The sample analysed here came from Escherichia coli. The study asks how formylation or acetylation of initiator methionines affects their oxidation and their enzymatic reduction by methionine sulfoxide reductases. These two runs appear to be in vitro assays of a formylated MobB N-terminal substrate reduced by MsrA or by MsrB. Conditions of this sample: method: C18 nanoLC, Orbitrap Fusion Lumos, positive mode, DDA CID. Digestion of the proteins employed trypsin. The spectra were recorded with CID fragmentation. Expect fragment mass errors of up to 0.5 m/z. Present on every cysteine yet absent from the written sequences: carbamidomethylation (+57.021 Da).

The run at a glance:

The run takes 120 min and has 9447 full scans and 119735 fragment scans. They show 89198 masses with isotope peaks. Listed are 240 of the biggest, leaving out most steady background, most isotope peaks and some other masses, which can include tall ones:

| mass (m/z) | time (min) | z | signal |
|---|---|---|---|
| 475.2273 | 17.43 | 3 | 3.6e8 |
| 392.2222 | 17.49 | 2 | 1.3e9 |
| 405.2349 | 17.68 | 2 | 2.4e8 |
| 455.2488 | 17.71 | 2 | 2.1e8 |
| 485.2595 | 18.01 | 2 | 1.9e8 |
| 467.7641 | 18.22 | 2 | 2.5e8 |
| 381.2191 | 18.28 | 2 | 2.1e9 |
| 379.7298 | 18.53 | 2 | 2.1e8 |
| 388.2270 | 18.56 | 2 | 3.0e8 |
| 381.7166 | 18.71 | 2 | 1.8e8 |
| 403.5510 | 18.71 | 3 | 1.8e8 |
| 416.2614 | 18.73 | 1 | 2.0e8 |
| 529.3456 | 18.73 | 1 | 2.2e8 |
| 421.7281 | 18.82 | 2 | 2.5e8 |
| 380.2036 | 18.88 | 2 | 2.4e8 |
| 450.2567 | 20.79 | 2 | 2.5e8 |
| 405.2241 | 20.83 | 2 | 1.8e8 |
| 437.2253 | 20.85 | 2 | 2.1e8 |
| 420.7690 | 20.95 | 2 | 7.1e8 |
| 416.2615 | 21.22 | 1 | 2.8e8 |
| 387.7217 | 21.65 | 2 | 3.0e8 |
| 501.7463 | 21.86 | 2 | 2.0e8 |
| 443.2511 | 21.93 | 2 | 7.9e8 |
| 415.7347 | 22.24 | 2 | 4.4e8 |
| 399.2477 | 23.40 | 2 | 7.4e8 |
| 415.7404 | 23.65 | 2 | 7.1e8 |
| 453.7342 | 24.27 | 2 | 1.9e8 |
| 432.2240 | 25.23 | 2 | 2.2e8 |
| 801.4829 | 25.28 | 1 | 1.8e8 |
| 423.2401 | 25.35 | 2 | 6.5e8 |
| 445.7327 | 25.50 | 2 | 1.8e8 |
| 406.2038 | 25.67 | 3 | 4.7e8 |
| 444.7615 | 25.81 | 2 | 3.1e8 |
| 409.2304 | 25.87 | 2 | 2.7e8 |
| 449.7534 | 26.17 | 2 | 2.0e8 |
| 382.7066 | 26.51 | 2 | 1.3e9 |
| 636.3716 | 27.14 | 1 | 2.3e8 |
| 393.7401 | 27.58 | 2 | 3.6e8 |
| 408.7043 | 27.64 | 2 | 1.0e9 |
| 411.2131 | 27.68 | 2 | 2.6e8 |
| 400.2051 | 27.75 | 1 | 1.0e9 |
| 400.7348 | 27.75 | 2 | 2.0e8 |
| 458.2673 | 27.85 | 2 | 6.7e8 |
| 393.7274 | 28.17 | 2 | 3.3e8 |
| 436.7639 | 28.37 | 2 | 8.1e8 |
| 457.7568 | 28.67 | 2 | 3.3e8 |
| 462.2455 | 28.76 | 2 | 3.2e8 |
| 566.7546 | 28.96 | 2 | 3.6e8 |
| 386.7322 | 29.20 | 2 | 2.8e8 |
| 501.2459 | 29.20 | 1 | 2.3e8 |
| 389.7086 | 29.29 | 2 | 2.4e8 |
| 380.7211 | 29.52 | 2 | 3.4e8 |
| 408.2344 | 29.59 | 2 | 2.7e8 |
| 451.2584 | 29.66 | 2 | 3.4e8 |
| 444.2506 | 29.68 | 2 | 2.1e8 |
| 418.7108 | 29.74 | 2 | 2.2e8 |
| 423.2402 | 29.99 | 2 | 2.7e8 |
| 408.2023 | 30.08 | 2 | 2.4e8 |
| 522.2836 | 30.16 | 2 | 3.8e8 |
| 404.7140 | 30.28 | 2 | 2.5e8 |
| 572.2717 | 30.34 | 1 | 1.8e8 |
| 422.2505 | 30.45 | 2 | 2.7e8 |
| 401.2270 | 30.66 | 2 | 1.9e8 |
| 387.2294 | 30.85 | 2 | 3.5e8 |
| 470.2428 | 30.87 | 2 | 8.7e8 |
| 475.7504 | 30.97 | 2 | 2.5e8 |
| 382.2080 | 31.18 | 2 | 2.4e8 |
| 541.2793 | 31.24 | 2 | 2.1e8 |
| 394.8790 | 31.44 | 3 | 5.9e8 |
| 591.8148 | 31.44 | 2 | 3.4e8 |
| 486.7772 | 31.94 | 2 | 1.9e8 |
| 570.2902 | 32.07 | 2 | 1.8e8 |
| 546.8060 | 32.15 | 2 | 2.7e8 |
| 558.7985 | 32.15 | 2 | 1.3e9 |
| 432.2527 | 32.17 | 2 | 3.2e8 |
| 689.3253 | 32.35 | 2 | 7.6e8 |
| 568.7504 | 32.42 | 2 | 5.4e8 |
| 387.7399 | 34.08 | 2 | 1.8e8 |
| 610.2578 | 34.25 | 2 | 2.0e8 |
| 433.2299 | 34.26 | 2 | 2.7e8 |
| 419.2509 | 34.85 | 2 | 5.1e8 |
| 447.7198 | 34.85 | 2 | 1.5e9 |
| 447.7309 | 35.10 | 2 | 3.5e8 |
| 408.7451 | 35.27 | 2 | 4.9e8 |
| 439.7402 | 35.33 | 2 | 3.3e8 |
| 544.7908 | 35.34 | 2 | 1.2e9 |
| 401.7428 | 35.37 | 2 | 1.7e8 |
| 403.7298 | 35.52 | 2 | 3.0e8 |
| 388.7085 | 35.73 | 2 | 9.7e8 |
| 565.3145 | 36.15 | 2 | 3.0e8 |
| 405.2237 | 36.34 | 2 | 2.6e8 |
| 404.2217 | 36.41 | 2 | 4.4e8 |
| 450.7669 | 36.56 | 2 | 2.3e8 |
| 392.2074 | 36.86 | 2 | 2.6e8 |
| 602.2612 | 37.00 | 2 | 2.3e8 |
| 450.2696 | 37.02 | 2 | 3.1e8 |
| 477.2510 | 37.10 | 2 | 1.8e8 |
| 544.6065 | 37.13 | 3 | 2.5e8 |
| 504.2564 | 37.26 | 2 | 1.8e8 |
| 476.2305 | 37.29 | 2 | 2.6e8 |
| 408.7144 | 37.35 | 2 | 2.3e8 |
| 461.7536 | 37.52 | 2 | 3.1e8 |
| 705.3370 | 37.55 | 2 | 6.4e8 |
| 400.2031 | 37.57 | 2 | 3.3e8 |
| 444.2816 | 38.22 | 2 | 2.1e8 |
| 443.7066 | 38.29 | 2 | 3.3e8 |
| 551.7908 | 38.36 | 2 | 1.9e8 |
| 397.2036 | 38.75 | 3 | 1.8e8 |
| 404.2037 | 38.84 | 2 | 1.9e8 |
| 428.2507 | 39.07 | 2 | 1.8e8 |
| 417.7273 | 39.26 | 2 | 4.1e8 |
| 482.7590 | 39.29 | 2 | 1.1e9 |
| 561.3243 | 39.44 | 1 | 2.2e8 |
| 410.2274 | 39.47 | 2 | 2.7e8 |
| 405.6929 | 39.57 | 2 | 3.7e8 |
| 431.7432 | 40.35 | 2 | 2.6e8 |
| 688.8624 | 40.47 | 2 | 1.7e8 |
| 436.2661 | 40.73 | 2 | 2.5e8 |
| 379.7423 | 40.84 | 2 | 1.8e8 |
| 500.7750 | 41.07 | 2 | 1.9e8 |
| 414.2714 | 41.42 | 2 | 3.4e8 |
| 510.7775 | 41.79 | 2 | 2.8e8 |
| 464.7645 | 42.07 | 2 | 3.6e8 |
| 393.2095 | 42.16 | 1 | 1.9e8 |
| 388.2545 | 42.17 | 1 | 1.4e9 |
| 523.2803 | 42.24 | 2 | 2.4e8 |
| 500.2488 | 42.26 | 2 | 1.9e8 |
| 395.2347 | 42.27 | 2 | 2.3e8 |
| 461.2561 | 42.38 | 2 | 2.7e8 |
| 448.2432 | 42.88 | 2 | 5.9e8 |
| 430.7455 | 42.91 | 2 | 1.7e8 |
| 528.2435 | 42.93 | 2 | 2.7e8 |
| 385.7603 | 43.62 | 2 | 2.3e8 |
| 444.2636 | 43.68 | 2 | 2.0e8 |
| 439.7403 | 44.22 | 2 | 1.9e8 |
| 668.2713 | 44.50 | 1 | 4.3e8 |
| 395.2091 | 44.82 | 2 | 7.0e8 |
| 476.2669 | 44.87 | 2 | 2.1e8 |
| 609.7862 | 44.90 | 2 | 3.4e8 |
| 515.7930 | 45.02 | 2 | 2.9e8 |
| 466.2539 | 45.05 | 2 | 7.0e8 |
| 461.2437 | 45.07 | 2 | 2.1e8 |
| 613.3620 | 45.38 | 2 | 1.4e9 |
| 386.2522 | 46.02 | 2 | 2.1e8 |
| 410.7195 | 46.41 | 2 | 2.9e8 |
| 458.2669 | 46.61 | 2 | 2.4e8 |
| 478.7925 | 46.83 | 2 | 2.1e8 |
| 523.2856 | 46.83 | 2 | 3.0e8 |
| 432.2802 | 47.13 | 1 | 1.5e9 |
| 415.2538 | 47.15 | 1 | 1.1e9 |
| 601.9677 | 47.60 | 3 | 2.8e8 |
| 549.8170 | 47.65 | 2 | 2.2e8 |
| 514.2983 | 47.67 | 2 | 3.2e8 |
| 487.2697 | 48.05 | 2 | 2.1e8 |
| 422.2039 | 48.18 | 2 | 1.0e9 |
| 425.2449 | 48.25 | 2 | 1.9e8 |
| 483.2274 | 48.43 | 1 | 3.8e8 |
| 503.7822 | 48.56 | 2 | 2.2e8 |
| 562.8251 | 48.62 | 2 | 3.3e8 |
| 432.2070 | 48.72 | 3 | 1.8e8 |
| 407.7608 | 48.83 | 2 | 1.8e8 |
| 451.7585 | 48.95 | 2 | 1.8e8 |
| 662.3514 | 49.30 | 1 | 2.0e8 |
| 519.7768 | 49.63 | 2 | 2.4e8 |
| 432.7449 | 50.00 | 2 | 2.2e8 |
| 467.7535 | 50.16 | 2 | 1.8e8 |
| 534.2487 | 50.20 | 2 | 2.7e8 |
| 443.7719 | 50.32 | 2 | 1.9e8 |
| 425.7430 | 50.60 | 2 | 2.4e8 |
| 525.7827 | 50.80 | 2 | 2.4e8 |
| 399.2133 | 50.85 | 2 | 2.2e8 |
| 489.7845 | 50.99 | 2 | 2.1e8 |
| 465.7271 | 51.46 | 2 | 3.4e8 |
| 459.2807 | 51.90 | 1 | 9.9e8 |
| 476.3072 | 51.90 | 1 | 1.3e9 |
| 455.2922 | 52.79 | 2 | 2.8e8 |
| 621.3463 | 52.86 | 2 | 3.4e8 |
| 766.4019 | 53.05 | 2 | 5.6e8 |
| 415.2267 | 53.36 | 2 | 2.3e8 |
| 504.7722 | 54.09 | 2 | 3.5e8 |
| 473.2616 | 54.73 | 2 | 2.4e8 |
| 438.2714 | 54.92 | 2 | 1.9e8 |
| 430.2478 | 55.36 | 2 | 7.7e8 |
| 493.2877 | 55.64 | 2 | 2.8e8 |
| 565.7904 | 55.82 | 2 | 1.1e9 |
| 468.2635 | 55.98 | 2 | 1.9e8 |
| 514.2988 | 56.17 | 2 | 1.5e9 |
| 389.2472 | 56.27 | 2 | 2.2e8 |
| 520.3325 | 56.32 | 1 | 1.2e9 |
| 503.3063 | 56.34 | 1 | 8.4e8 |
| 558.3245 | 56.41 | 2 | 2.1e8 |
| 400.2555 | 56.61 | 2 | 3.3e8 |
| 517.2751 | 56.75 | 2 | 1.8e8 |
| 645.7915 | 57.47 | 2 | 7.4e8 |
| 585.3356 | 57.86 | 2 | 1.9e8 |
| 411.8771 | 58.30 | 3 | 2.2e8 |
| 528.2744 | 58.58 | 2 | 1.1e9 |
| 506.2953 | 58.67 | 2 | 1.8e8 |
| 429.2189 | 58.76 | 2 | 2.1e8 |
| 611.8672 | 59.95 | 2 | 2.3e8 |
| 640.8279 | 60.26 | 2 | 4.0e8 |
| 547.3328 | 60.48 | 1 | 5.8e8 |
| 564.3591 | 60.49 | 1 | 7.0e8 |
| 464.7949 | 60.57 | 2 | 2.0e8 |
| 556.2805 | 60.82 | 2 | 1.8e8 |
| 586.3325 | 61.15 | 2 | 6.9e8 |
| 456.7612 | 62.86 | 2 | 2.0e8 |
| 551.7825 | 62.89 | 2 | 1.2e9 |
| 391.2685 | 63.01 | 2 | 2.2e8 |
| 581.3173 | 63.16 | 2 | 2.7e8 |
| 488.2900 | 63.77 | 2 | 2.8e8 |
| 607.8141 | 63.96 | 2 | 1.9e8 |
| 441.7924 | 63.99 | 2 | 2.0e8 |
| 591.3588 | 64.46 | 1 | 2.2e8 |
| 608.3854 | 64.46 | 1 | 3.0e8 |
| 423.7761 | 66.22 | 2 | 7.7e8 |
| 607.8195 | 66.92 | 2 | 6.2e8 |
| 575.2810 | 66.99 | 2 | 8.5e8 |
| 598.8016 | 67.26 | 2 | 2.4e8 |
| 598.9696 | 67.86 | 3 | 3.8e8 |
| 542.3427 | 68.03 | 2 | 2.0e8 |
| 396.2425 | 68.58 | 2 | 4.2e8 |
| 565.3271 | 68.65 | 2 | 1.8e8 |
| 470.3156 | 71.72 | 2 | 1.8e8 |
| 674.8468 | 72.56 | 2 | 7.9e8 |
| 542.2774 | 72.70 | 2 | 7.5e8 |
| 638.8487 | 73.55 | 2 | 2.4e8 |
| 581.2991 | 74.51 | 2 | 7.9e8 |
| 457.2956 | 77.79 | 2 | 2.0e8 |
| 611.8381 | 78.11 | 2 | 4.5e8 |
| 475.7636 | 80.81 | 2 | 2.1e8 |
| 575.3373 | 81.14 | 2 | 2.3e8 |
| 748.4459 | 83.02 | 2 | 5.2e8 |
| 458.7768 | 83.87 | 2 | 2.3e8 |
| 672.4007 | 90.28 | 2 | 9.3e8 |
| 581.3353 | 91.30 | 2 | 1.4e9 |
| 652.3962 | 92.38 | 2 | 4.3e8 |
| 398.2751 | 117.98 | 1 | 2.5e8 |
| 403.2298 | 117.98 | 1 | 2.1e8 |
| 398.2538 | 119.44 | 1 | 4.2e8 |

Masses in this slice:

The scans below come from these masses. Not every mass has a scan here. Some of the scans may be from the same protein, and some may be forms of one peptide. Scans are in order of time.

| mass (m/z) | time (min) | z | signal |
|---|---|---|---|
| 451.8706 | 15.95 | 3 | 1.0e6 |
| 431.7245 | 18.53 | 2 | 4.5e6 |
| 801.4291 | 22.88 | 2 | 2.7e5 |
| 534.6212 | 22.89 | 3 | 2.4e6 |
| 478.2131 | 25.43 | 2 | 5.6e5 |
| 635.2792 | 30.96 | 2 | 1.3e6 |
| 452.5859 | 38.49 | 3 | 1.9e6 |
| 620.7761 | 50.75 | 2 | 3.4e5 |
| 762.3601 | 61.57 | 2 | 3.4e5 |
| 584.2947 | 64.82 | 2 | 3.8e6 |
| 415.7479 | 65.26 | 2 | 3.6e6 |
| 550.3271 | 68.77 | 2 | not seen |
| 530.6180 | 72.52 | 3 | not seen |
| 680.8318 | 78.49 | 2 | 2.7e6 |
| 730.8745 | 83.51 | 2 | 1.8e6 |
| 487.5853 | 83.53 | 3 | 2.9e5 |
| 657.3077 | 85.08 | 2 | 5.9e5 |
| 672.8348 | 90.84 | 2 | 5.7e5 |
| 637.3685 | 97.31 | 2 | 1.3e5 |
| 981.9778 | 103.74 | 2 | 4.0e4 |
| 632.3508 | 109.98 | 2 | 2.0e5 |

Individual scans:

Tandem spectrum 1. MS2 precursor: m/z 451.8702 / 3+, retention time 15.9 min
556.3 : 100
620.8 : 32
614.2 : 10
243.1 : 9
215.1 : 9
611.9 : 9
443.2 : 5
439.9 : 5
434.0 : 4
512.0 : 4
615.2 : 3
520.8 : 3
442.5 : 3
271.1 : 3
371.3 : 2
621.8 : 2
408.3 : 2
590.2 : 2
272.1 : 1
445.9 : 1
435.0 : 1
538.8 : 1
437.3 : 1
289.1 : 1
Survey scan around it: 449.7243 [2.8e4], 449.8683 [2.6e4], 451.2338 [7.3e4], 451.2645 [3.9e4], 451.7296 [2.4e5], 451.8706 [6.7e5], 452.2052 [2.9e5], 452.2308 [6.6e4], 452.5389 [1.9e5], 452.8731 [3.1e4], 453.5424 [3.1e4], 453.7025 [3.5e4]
Possible identities: {"IEAQM(diox)HGGGHER": 0.85}
From: Cysteine desulfurase IscS (iscS, P0A6B9)
Peak identities: 556.3 y10++, 620.8 y11++, 243.1 b2, 215.1 a2, 611.9 y11-H2O++ or y6, 520.8 y9++

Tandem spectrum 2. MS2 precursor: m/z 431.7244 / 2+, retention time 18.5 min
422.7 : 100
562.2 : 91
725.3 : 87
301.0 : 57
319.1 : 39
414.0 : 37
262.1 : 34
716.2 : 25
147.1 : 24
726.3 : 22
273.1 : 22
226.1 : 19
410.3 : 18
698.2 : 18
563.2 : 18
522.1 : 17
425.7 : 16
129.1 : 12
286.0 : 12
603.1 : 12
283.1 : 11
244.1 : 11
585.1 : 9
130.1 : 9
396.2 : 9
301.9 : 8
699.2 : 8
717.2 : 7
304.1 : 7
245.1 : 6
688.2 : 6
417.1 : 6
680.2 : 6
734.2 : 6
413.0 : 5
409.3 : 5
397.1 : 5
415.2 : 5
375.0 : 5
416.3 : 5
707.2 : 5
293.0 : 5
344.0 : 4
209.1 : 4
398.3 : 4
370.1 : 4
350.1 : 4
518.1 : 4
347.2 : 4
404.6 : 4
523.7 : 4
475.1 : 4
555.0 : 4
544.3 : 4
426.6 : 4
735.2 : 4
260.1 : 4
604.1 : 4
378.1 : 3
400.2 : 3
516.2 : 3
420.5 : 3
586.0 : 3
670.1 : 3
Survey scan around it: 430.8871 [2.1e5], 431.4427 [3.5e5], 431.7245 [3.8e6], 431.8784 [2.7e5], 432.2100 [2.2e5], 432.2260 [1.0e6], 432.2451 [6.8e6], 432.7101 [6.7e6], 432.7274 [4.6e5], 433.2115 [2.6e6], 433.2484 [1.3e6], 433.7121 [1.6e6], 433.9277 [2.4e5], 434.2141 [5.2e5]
Possible identities: {"HYSQSLK": 0.99}
From: S-formylglutathione hydrolase FrmB (frmB, P51025)
Peak identities: 422.7 precursor-H2O++, 562.2 y5, 725.3 y6, 301.0 b2, 716.2 b6, 147.1 y1, 726.3 y6 iso1, 273.1 a2, 698.2 b6-H2O, 563.2 y5 iso1, 603.1 b5, 283.1 b2-H2O, 585.1 b5-H2O, 717.2 b6 iso1, 688.2 a6, 707.2 y6-H2O, 370.1 b3-H2O, 347.2 y3, 475.1 y4, 544.3 y5-H2O, 260.1 y2, 604.1 b5 iso1, 516.2 b4

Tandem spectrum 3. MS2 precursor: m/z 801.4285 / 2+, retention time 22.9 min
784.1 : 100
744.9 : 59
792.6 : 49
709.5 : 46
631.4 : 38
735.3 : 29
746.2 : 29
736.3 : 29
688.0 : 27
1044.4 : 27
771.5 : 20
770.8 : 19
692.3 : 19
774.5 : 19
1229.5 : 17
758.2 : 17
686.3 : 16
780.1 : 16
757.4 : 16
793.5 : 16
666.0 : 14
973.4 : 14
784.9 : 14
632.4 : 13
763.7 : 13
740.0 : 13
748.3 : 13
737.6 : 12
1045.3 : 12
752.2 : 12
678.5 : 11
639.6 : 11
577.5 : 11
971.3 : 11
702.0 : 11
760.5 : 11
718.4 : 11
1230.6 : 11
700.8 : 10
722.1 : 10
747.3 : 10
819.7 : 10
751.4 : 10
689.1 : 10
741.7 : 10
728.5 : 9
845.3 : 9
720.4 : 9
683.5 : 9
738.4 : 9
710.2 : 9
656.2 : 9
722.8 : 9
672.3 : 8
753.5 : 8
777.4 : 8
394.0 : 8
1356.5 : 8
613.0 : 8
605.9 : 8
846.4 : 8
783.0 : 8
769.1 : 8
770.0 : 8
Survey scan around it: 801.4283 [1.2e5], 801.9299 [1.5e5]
Possible identities: {"IASTGQAQVDKEQVK": 0.99}
From: PTS system trehalose-specific EIIBC component (treB, P36672)
Peak identities: 744.9 y14++, 792.6 precursor-H2O++, 709.5 y13++, 631.4 y5, 1044.4 y9, 1229.5 y11, 757.4 b8, 666.0 y12++, 973.4 y8, 632.4 y5 iso1, 1045.3 y9 iso1, 971.3 b10, 1230.6 y11 iso1, 845.3 y7, 1356.5 b13, 613.0 y5-H2O

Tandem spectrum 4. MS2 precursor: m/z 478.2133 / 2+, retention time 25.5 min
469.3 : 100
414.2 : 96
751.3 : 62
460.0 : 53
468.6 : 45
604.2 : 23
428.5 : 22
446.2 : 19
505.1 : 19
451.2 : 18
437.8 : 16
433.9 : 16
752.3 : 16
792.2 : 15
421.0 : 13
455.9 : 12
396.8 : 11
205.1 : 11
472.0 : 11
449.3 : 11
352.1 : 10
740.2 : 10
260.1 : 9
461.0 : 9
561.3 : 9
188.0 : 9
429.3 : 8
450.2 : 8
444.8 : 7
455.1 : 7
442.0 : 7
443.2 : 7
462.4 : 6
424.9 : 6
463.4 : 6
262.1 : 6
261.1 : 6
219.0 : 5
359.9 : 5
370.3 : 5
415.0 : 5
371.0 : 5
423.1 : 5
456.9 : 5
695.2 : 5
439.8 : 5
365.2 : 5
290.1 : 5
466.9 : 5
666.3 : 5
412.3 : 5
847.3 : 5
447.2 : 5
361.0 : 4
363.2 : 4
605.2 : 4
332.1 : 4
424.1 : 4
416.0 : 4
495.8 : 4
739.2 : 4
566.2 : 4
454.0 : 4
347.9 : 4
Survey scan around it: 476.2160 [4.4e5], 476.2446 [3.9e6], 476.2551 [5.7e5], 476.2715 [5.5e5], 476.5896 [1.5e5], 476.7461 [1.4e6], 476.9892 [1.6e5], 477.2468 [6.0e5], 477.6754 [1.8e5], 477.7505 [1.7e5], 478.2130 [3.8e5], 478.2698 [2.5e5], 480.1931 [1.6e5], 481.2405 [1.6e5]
Possible identities: {"GM(ox)FVDQDK": 0.99}
From: Galactose/methyl galactoside import ATP-binding protein MglA (mglA, Q8X5D9)
Peak identities: 469.3 precursor-H2O++, 751.3 y6, 604.2 y5, 505.1 y4, 451.2 b4, 752.3 y6 iso1, 792.2 b7-NH3, 205.1 b2, 352.1 b3, 262.1 y2, 605.2 y5 iso1, 566.2 b5

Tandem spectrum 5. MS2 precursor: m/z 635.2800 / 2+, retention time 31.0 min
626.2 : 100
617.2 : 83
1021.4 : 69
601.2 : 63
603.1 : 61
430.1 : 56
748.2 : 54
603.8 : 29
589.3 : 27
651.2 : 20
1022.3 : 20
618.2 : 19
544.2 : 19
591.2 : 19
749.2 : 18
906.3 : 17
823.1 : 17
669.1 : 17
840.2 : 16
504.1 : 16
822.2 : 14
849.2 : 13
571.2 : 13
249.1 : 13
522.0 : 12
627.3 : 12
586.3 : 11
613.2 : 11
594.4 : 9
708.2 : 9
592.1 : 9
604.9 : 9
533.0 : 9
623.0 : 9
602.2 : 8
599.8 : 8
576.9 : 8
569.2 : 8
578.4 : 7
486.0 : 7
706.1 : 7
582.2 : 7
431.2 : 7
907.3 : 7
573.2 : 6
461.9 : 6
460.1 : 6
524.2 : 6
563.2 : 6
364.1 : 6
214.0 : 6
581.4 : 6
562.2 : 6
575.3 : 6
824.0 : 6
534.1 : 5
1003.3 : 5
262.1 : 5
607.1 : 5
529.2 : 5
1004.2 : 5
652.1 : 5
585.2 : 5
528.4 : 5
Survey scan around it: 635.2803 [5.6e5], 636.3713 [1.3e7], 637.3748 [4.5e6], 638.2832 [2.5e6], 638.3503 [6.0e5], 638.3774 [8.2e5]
Possible identities: {"TM(ox)DGTFGNPASR": 0.99}
From: Cysteine desulfurase IscS (iscS, P0A6B9)
Peak identities: 626.2 precursor-H2O++, 1021.4 y10, 601.2 y6, 430.1 y4, 748.2 y7, 651.2 b6-H2O, 1022.3 y10 iso1, 544.2 y5, 749.2 y7 iso1, 906.3 y9, 823.1 b8-NH3, 669.1 b6, 840.2 b8, 504.1 b5-H2O, 822.2 b8-H2O, 849.2 y8, 249.1 b2, 522.0 b5, 708.2 b7-H2O, 602.2 y6 iso1, 431.2 y4 iso1, 907.3 y9 iso1, 364.1 b3, 824.0 b8-NH3 iso1, 1003.3 y10-H2O, 262.1 y2, 652.1 b6-H2O iso1

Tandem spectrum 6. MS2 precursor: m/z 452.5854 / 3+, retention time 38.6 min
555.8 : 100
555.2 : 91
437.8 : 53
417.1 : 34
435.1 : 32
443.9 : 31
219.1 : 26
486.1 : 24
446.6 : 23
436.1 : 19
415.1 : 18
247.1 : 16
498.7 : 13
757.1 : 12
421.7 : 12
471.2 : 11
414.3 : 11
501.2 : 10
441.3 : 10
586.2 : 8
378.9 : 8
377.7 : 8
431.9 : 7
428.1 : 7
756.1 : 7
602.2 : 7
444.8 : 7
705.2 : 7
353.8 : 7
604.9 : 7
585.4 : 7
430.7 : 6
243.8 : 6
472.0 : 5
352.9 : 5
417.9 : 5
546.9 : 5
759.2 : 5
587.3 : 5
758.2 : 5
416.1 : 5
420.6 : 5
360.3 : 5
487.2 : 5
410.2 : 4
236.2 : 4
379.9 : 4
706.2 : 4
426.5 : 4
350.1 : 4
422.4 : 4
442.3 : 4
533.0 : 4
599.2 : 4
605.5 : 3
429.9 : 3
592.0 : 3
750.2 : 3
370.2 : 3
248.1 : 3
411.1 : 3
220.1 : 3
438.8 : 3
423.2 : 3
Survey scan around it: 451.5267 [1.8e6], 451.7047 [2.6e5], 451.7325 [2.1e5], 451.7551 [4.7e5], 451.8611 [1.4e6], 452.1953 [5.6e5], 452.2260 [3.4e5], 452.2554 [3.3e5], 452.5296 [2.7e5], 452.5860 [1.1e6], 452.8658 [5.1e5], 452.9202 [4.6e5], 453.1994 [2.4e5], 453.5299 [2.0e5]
Possible identities: {"FVLNQPAN(deam)ARPK": 0.95}
From: PTS system trehalose-specific EIIBC component (treB, P36672)
Peak identities: 555.2 y10++, 219.1 a2, 446.6 precursor-H2O+++, 247.1 b2, 498.7 y9++, 471.2 y4, 586.2 y5, 602.2 b5, 360.3 b3

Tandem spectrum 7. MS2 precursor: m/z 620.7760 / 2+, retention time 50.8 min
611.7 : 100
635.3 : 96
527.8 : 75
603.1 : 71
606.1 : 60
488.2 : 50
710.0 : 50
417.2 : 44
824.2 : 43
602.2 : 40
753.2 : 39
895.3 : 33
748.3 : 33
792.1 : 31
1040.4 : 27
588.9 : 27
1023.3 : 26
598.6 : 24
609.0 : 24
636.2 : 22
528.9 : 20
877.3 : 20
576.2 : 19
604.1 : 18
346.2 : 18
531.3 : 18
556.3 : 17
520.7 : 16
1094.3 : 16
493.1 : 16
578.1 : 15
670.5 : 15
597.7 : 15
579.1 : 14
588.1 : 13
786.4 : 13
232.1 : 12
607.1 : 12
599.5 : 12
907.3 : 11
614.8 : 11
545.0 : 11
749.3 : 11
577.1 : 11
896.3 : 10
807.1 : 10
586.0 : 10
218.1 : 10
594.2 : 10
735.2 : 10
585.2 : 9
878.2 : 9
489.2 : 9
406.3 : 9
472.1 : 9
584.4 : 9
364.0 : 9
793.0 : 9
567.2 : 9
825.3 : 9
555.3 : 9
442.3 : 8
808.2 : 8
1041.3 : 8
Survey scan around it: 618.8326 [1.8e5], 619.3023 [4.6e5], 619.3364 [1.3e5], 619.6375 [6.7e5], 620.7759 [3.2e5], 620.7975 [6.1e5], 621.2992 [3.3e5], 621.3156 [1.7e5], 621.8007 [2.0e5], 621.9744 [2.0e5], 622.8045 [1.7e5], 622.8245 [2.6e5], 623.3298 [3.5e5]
Possible identities: {"SVM(ox)DNM(ox)WLGR": 0.99}
From: Galactose/methyl galactoside import ATP-binding protein MglA (mglA, Q8X5D9)
Peak identities: 611.7 precursor-H2O++, 527.8 y8++, 792.1 y6, 531.3 y4, 232.1 y2, 907.3 y7, 793.0 y6 iso1

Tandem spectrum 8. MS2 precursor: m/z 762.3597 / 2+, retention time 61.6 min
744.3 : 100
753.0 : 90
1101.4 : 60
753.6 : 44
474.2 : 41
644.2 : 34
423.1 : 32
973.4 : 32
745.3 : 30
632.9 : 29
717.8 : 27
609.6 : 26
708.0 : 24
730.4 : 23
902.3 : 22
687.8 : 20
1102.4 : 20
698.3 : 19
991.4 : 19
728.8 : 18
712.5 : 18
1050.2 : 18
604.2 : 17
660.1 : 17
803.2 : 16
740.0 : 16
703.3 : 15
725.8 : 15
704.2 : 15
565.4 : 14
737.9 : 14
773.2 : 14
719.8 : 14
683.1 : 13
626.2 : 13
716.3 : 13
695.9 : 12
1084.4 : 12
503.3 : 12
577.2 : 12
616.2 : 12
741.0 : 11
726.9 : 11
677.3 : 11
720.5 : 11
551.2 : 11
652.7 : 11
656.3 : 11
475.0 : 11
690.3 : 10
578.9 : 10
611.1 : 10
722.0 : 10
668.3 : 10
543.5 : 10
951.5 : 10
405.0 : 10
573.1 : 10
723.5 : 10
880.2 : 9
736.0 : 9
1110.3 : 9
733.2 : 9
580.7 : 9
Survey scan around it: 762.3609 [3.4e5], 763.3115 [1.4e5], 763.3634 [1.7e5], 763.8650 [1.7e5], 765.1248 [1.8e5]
Possible identities: {"FGW(diox)QAEEAVDIAR": 0.90}
From: Cysteine desulfurase IscS (iscS, P0A6B9)
Peak identities: 753.0 precursor-H2O++, 1101.4 y10, 474.2 y4, 644.2 y6, 423.1 b3, 973.4 y9, 902.3 y8, 1102.4 y10 iso1, 1050.2 b9, 604.2 b5-H2O, 773.2 y7, 551.2 b4, 405.0 b3-H2O, 573.1 y5, 880.2 b7, 733.2 b6-H2O

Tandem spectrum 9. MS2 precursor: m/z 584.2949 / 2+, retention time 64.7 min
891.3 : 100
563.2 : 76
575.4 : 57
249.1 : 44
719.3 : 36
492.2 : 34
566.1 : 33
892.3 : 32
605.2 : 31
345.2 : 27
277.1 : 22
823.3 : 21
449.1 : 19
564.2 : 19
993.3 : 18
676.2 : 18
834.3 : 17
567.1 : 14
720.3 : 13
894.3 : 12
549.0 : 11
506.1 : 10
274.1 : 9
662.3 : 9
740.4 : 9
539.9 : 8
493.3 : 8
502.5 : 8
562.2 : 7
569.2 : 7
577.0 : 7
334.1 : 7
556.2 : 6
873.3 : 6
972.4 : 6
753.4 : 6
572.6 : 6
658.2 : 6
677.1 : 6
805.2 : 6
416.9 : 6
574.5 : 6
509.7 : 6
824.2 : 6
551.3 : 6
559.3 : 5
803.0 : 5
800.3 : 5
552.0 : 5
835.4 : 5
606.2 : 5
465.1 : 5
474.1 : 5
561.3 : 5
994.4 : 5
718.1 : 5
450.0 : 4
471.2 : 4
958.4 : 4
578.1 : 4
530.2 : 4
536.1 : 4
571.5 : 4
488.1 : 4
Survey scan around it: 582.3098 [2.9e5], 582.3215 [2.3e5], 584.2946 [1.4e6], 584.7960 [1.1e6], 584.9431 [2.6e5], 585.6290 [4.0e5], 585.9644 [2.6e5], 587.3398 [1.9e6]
Possible identities: {"M(diox)IGDGVAFAVR": 0.90}
From: PTS system trehalose-specific EIIBC component (treB, P36672)
Peak identities: 891.3 y9, 563.2 y5, 575.4 precursor-H2O++, 249.1 a2, 719.3 y7, 492.2 y4, 892.3 y9 iso1, 605.2 b6, 345.2 y3, 277.1 b2, 823.3 b8, 449.1 b4, 564.2 y5 iso1, 993.3 b10, 676.2 b7, 834.3 y8, 720.3 y7 iso1, 894.3 b9, 506.1 b5, 274.1 y2, 662.3 y6, 493.3 y4 iso1, 334.1 b3, 873.3 y9-H2O, 658.2 b7-H2O, 677.1 b7 iso1, 805.2 b8-H2O, 824.2 b8 iso1, 835.4 y8 iso1, 606.2 b6 iso1, 474.1 y4-H2O, 994.4 b10 iso1, 450.0 b4 iso1, 488.1 b5-H2O

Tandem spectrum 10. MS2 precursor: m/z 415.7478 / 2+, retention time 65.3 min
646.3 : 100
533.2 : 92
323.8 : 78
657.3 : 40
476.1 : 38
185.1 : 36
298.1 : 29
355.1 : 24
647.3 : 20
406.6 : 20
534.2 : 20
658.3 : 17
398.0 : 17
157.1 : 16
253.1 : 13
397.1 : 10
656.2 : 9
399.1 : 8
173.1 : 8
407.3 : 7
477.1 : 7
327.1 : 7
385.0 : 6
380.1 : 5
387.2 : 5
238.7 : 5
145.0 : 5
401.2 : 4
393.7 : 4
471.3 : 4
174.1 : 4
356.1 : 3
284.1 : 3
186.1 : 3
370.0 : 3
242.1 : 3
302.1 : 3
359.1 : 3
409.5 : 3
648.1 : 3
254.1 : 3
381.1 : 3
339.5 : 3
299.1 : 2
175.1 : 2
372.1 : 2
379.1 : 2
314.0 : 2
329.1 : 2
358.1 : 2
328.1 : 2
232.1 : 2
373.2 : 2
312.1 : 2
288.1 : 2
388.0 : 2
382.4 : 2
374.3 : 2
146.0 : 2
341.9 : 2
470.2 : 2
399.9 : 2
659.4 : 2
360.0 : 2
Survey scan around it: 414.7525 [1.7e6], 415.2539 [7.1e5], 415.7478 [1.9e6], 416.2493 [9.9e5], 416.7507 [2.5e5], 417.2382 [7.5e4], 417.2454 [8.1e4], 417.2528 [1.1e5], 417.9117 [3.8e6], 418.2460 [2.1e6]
Possible identities: {"ALIGPFGR": 0.99}
From: PTS system trehalose-specific EIIBC component (treB, P36672)
Peak identities: 646.3 y6, 533.2 y5, 323.8 y6++, 476.1 y4, 185.1 b2, 298.1 b3, 355.1 b4, 647.3 y6 iso1, 406.6 precursor-H2O++, 534.2 y5 iso1, 157.1 a2 or y1-H2O, 656.2 b7, 477.1 y4 iso1, 327.1 a4, 356.1 b4 iso1, 379.1 y3, 232.1 y2

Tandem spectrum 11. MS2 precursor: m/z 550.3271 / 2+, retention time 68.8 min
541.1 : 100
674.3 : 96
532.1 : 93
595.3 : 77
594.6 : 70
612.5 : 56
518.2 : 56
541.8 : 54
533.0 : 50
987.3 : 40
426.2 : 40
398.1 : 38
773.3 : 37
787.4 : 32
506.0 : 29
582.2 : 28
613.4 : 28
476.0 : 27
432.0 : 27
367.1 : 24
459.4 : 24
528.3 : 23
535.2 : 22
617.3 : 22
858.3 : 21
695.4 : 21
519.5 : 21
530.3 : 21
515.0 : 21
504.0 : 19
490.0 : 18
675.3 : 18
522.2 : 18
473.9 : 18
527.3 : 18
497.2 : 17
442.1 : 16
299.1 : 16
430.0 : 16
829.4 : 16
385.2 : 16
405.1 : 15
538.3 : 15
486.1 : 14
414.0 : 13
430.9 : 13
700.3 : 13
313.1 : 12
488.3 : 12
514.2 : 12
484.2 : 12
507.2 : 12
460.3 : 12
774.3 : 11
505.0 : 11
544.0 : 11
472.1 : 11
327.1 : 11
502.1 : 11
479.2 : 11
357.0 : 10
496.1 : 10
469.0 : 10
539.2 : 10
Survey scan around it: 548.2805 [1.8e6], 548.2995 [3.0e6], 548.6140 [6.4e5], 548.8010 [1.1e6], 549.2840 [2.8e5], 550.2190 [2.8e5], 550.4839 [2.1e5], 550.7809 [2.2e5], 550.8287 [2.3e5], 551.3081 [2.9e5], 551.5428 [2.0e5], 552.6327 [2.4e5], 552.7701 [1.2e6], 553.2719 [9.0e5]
Possible identities: {"AGLALGVIETR": 0.99}
From: PTS system trehalose-specific EIIBC component (treB, P36672)
Peak identities: 541.1 precursor-H2O++, 674.3 y6, 518.2 y4, 426.2 b5, 787.4 y7, 582.2 b7, 617.3 y5, 858.3 y8, 695.4 b8, 675.3 y6 iso1, 405.1 y3, 313.1 b4

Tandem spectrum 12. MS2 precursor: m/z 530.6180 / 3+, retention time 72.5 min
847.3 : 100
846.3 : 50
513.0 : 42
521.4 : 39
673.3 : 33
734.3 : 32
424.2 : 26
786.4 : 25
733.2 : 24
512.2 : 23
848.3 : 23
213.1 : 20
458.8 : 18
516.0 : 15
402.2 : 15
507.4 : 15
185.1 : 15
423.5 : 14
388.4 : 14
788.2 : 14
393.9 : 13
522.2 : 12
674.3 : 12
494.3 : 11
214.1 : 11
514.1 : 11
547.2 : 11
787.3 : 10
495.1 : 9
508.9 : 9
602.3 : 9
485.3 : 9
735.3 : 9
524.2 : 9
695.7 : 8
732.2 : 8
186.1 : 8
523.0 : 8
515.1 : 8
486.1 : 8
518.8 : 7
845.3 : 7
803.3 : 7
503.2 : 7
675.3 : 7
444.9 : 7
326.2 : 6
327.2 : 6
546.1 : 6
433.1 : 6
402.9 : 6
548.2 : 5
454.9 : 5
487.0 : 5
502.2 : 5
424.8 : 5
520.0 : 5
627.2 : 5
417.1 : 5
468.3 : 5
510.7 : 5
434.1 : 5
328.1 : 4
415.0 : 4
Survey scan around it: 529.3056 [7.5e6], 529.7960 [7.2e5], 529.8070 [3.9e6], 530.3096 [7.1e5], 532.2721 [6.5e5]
Possible identities: unknown

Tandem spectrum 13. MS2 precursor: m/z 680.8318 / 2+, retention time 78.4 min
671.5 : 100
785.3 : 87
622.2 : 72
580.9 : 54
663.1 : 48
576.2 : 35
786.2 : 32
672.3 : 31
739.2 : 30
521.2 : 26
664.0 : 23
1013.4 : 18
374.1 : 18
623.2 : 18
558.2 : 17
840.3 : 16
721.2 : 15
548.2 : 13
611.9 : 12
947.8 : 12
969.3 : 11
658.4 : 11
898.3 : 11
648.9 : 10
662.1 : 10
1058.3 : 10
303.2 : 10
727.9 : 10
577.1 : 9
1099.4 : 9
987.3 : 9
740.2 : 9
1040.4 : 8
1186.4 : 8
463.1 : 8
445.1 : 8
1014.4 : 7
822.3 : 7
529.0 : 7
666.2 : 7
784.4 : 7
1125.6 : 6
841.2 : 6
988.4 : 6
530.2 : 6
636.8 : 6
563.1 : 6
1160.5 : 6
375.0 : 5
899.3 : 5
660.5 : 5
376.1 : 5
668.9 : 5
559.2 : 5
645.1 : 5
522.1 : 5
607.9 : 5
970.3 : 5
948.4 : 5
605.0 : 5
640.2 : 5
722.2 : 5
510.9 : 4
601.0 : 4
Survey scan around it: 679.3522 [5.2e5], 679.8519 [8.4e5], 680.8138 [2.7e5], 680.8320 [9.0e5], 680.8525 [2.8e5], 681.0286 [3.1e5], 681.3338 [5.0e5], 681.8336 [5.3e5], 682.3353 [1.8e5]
Possible identities: {"SLM(ox)DLYTFAQR": 0.99}
From: DNA-binding transcriptional activator EvgA (evgA, P0ACZ6)
Peak identities: 671.5 precursor-H2O++, 785.3 y6, 622.2 y5, 580.9 y9++, 576.2 b5, 786.2 y6 iso1, 739.2 b6, 521.2 y4, 1013.4 y8, 374.1 y3, 623.2 y5 iso1, 558.2 b5-H2O, 840.3 b7, 721.2 b6-H2O, 548.2 a5, 969.3 b8-H2O, 898.3 y7, 1058.3 b9, 303.2 y2, 577.1 b5 iso1, 987.3 b8, 740.2 b6 iso1, 1040.4 b9-H2O, 1186.4 b10, 463.1 b4, 445.1 b4-H2O, 1014.4 y8 iso1, 822.3 b7-H2O, 841.2 b7 iso1, 988.4 b8 iso1, 1160.5 y9, 375.0 y3 iso1, 899.3 y7 iso1, 522.1 y4 iso1, 722.2 b6-H2O iso1

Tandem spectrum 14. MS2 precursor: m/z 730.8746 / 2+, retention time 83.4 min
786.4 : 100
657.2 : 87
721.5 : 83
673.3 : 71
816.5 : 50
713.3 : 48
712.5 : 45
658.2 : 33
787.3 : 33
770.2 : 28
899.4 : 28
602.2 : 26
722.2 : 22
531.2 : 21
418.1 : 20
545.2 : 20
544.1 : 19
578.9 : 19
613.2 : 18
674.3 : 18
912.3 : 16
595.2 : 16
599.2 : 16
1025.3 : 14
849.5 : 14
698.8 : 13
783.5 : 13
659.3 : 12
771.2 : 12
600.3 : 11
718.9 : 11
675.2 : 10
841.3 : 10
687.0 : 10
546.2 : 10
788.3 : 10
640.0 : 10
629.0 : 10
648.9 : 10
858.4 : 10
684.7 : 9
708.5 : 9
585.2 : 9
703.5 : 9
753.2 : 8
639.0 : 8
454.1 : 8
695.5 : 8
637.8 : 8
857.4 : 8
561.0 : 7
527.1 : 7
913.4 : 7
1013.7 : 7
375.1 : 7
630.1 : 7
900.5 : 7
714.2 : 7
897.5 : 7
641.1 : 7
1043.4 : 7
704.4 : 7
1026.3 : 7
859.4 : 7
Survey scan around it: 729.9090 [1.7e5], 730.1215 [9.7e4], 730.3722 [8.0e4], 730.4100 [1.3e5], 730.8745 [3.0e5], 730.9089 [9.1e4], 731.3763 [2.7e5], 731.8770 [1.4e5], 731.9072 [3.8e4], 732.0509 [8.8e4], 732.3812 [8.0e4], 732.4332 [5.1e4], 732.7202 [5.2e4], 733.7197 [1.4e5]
Possible identities: {"EGM(ox)NNIIAAIEAAK": 0.99}
From: DNA-binding transcriptional activator EvgA (evgA, P0ACZ6)
Peak identities: 786.4 y8, 657.2 b6-H2O, 721.5 precursor-H2O++, 673.3 y7, 658.2 b6-H2O iso1, 787.3 y8 iso1, 770.2 b7-H2O, 899.4 y9, 602.2 y6, 531.2 y5, 418.1 y4, 545.2 b5-NH3, 544.1 b5-H2O, 674.3 y7 iso1, 912.3 b9-H2O, 1025.3 b10-H2O, 841.3 b8-H2O, 637.8 y12++, 900.5 y9 iso1, 1043.4 b10

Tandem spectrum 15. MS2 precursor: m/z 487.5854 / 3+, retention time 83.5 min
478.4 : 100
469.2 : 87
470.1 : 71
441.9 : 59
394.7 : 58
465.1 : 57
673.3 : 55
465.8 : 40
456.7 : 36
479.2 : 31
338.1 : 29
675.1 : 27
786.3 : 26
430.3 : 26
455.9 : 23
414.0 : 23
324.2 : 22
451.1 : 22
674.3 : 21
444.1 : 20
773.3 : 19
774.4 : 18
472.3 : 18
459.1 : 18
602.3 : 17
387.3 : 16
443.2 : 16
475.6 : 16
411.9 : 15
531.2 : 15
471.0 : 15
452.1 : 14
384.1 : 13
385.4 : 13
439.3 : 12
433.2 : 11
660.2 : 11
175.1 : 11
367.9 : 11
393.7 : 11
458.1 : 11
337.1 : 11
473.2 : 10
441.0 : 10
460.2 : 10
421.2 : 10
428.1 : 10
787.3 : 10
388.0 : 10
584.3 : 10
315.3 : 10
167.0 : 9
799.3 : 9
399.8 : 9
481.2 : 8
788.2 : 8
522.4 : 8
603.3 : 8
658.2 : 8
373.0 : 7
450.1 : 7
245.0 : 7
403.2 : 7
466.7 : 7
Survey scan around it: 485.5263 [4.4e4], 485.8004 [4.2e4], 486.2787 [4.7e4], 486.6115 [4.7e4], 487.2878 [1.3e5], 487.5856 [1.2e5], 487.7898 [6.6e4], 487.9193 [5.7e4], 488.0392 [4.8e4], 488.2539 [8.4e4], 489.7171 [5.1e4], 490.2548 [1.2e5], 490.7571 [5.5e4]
Same neutral mass as scan 14, in a different charge state and at about the same time. Shared peaks include that scan's y5, y6, y7 and y8.
Possible identities: {"EGM(ox)NNIIAAIEAAK": 0.90}
From: DNA-binding transcriptional activator EvgA (evgA, P0ACZ6)
Peak identities: 394.7 b7++, 673.3 y7, 465.8 b9++, 456.7 b9-H2O++, 675.1 b6, 786.3 y8, 430.3 b8++, 674.3 y7 iso1, 602.3 y6, 531.2 y5, 393.7 y8++, 337.1 y7++, 787.3 y8 iso1, 522.4 b10++, 603.3 y6 iso1, 450.1 y9++

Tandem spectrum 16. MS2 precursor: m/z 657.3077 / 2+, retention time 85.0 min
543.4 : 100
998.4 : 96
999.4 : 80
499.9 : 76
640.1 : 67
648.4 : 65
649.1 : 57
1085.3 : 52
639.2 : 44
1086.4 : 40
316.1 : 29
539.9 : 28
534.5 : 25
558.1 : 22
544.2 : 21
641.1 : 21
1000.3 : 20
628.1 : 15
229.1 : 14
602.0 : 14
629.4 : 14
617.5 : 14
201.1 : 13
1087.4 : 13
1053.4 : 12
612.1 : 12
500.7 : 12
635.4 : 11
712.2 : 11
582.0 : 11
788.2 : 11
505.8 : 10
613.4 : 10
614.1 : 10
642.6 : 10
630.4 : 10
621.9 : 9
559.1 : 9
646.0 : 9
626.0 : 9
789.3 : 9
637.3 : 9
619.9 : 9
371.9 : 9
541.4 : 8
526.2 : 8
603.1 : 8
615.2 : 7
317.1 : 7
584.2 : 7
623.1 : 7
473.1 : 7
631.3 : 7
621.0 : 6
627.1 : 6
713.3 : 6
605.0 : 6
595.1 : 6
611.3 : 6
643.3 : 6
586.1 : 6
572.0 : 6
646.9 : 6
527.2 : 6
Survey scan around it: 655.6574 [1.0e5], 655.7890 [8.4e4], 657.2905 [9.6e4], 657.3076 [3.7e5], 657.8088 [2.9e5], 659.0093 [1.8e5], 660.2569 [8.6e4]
Possible identities: {"DLSPLWEM(diox)YK": 0.90}
From: Cysteine desulfurase IscS (iscS, P0A6B9)
Peak identities: 543.4 y8++, 998.4 y7, 499.9 y7++, 648.4 precursor-H2O++, 649.1 precursor-NH3++, 1085.3 y8, 1086.4 y8 iso1, 316.1 b3, 229.1 b2, 602.0 y4, 201.1 a2, 712.2 b6, 788.2 y5, 526.2 b5, 584.2 y4-H2O, 473.1 y3, 713.3 b6 iso1

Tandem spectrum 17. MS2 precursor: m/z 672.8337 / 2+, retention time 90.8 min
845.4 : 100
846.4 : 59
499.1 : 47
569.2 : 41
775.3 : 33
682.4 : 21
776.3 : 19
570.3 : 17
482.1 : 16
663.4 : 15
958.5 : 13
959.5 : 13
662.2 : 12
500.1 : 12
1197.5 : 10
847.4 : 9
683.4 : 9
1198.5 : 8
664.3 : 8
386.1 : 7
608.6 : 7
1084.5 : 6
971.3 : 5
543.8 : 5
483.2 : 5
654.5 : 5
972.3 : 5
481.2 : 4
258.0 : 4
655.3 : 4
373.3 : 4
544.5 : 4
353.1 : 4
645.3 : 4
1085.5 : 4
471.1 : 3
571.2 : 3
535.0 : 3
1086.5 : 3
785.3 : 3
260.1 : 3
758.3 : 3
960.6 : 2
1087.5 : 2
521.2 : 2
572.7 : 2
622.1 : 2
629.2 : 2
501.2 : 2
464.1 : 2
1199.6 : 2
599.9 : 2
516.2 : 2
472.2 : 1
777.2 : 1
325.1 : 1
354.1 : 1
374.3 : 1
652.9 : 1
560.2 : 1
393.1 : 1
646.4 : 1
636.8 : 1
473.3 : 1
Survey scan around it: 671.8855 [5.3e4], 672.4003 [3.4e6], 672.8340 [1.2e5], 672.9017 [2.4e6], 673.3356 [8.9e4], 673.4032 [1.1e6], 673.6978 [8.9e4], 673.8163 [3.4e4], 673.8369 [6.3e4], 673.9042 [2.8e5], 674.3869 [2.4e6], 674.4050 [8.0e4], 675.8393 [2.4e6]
Relative to scan 13, the neutral mass is about 16.00 Da lighter. Recurring here: scan 13's y4 and y6. Moved by the same mass, divided by the ion's charge: scan 13's b5 to 560.2, b8 to 971.3, y9++ to 572.7.
Possible identities: {"SLMDLYTFAQR": 0.60}
From: DNA-binding transcriptional activator EvgA (evgA, P0ACZ6), if the peptide is right
Peak identities: 971.3 b8, 785.3 y6, 521.2 y4, 572.7 y9++, 560.2 b5

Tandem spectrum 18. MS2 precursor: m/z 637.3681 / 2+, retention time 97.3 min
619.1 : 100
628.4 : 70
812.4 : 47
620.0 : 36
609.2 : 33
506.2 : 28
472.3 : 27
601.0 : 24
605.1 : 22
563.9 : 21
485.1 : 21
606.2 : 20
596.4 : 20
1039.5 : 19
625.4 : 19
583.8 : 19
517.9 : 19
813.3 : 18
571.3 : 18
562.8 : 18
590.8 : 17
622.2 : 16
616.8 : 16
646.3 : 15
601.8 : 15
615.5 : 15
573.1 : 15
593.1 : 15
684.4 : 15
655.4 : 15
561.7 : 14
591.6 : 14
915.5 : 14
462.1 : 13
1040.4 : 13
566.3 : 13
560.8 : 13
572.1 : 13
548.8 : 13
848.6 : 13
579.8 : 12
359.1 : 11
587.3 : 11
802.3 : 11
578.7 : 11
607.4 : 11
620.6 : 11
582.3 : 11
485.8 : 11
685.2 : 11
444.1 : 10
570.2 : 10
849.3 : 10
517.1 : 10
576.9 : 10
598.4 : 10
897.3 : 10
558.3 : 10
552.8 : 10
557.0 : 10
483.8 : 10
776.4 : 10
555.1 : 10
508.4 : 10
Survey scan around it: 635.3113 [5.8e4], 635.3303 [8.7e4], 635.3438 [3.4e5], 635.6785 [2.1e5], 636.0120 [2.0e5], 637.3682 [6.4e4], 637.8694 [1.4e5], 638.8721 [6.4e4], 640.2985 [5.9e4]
Possible identities: {"SM(ox)GGLGALVLALR": 0.99}
From: S-formylglutathione hydrolase FrmB (frmB, P51025)
Peak identities: 628.4 precursor-H2O++, 812.4 y8, 472.3 y4, 1039.5 y11, 813.3 y8 iso1, 571.3 y5, 684.4 y6, 915.5 b10, 462.1 b5, 1040.4 y11 iso1, 359.1 y3, 802.3 b9, 444.1 b5-H2O, 897.3 b10-H2O

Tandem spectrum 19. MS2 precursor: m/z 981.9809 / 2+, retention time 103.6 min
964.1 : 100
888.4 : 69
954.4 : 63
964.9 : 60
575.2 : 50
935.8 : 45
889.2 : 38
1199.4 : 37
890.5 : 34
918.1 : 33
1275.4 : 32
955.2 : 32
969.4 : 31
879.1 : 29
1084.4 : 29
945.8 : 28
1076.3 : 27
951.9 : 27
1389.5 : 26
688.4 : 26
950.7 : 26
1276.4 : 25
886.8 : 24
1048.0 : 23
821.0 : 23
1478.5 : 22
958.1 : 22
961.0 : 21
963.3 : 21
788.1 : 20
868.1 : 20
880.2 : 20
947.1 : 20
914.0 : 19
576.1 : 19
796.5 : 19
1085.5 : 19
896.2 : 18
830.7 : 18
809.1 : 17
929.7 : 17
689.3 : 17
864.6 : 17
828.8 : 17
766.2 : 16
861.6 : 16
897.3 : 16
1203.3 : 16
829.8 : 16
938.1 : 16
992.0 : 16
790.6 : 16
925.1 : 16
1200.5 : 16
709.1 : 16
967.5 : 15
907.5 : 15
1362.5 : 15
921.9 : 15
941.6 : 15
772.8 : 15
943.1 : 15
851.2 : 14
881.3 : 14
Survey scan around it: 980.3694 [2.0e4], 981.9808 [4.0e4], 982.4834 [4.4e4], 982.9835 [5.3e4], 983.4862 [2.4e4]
Possible identities: {"DAWLDYDPVSLISQGQR": 0.90}
From: S-formylglutathione hydrolase FrmB (frmB, P51025)
Peak identities: 888.4 y8, 575.2 y5, 889.2 y8 iso1, 1199.4 y11, 1275.4 b11, 879.1 b7, 1084.4 y10, 688.4 y6, 1276.4 b11 iso1, 958.1 b8-H2O, 880.2 b7 iso1, 576.1 y5 iso1, 1085.5 y10 iso1, 1200.5 y11 iso1, 1362.5 y12, 851.2 a7

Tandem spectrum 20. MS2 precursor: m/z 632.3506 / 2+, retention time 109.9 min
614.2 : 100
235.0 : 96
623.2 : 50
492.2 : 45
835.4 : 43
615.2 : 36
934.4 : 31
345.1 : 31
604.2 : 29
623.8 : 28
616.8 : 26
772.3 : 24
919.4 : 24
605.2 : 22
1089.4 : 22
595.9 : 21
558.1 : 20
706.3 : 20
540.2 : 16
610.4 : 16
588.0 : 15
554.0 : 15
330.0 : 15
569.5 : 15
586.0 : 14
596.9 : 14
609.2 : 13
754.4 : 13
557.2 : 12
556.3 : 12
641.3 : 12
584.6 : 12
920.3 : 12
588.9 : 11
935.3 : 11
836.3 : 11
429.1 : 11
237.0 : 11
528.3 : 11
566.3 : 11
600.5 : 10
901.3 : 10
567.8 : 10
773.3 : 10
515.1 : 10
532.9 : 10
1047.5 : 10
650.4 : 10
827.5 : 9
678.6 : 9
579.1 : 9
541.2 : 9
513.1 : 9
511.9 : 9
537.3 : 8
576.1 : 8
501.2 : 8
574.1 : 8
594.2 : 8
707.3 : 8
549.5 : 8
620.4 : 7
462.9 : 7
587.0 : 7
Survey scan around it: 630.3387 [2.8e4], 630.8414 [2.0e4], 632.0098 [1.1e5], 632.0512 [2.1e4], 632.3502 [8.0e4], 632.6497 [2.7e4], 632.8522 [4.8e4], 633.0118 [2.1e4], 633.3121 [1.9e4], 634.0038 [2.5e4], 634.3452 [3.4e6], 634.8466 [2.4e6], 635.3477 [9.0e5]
Possible identities: {"TDIVETLFGIR": 0.99}
From: Galactose/methyl galactoside import ATP-binding protein MglA (mglA, Q8X5D9)
Peak identities: 623.2 precursor-H2O++, 492.2 y4, 835.4 y7, 934.4 y8, 345.1 y3, 772.3 b7, 919.4 b8, 605.2 y5, 1089.4 b10, 558.1 b5, 706.3 y6, 540.2 b5-H2O, 330.0 b3, 920.3 b8 iso1, 935.3 y8 iso1, 836.3 y7 iso1, 429.1 b4, 901.3 b8-H2O, 773.3 b7 iso1, 1047.5 y9, 707.3 y6 iso1

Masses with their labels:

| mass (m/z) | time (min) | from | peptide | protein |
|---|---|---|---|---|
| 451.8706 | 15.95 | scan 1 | IEAQM(diox)HGGGHER | iscS |
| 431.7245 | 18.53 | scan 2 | HYSQSLK | frmB |
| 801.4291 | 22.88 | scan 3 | IASTGQAQVDKEQVK | treB |
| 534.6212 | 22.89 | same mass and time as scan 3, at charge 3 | IASTGQAQVDKEQVK | treB |
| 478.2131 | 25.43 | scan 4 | GM(ox)FVDQDK | mglA |
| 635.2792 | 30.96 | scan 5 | TM(ox)DGTFGNPASR | iscS |
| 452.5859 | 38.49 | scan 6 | FVLNQPAN(deam)ARPK | treB |
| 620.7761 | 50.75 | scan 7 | SVM(ox)DNM(ox)WLGR | mglA |
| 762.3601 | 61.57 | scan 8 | FGW(diox)QAEEAVDIAR | iscS |
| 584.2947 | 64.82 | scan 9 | M(diox)IGDGVAFAVR | treB |
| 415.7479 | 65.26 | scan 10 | ALIGPFGR | treB |
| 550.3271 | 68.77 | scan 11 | AGLALGVIETR | treB |
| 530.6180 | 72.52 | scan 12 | unknown | - |
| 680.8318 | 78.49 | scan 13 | SLM(ox)DLYTFAQR | evgA |
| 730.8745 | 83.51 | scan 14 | EGM(ox)NNIIAAIEAAK | evgA |
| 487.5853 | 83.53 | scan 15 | EGM(ox)NNIIAAIEAAK | evgA |
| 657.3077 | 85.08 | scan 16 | DLSPLWEM(diox)YK | iscS |
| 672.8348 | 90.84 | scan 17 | SLMDLYTFAQR (uncertain) | evgA, if the peptide is right |
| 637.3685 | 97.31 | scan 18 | SM(ox)GGLGALVLALR | frmB |
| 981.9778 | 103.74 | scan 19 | DAWLDYDPVSLISQGQR | frmB |
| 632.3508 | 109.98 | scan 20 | TDIVETLFGIR | mglA |

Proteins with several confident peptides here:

- Scans 1, 5, 8 and 16: 4 peptides of Cysteine desulfurase IscS (iscS, P0A6B9). These scans cover residues 28-39, 43-55, 226-237 and 382-391 of its 404 residues.
- Scans 2, 18 and 19: 3 peptides of S-formylglutathione hydrolase FrmB (frmB, P51025). These scans cover residues 19-25, 145-157 and 193-209 of its 277 residues.
- Scans 3, 6, 9, 10 and 11: 5 peptides of PTS system trehalose-specific EIIBC component (treB, P36672). These scans cover residues 35-46, 80-94, 238-248 and 276-294 of its 473 residues.
- Scans 4, 7 and 20: 3 peptides of Galactose/methyl galactoside import ATP-binding protein MglA (mglA, Q8X5D9). These scans cover residues 104-113, 118-125 and 303-313 of its 506 residues.
- Scans 13, 14 and 15: 2 peptides of DNA-binding transcriptional activator EvgA (evgA, P0ACZ6). These scans cover residues 104-117 and 190-200 of its 204 residues. Scan 17 may belong here too.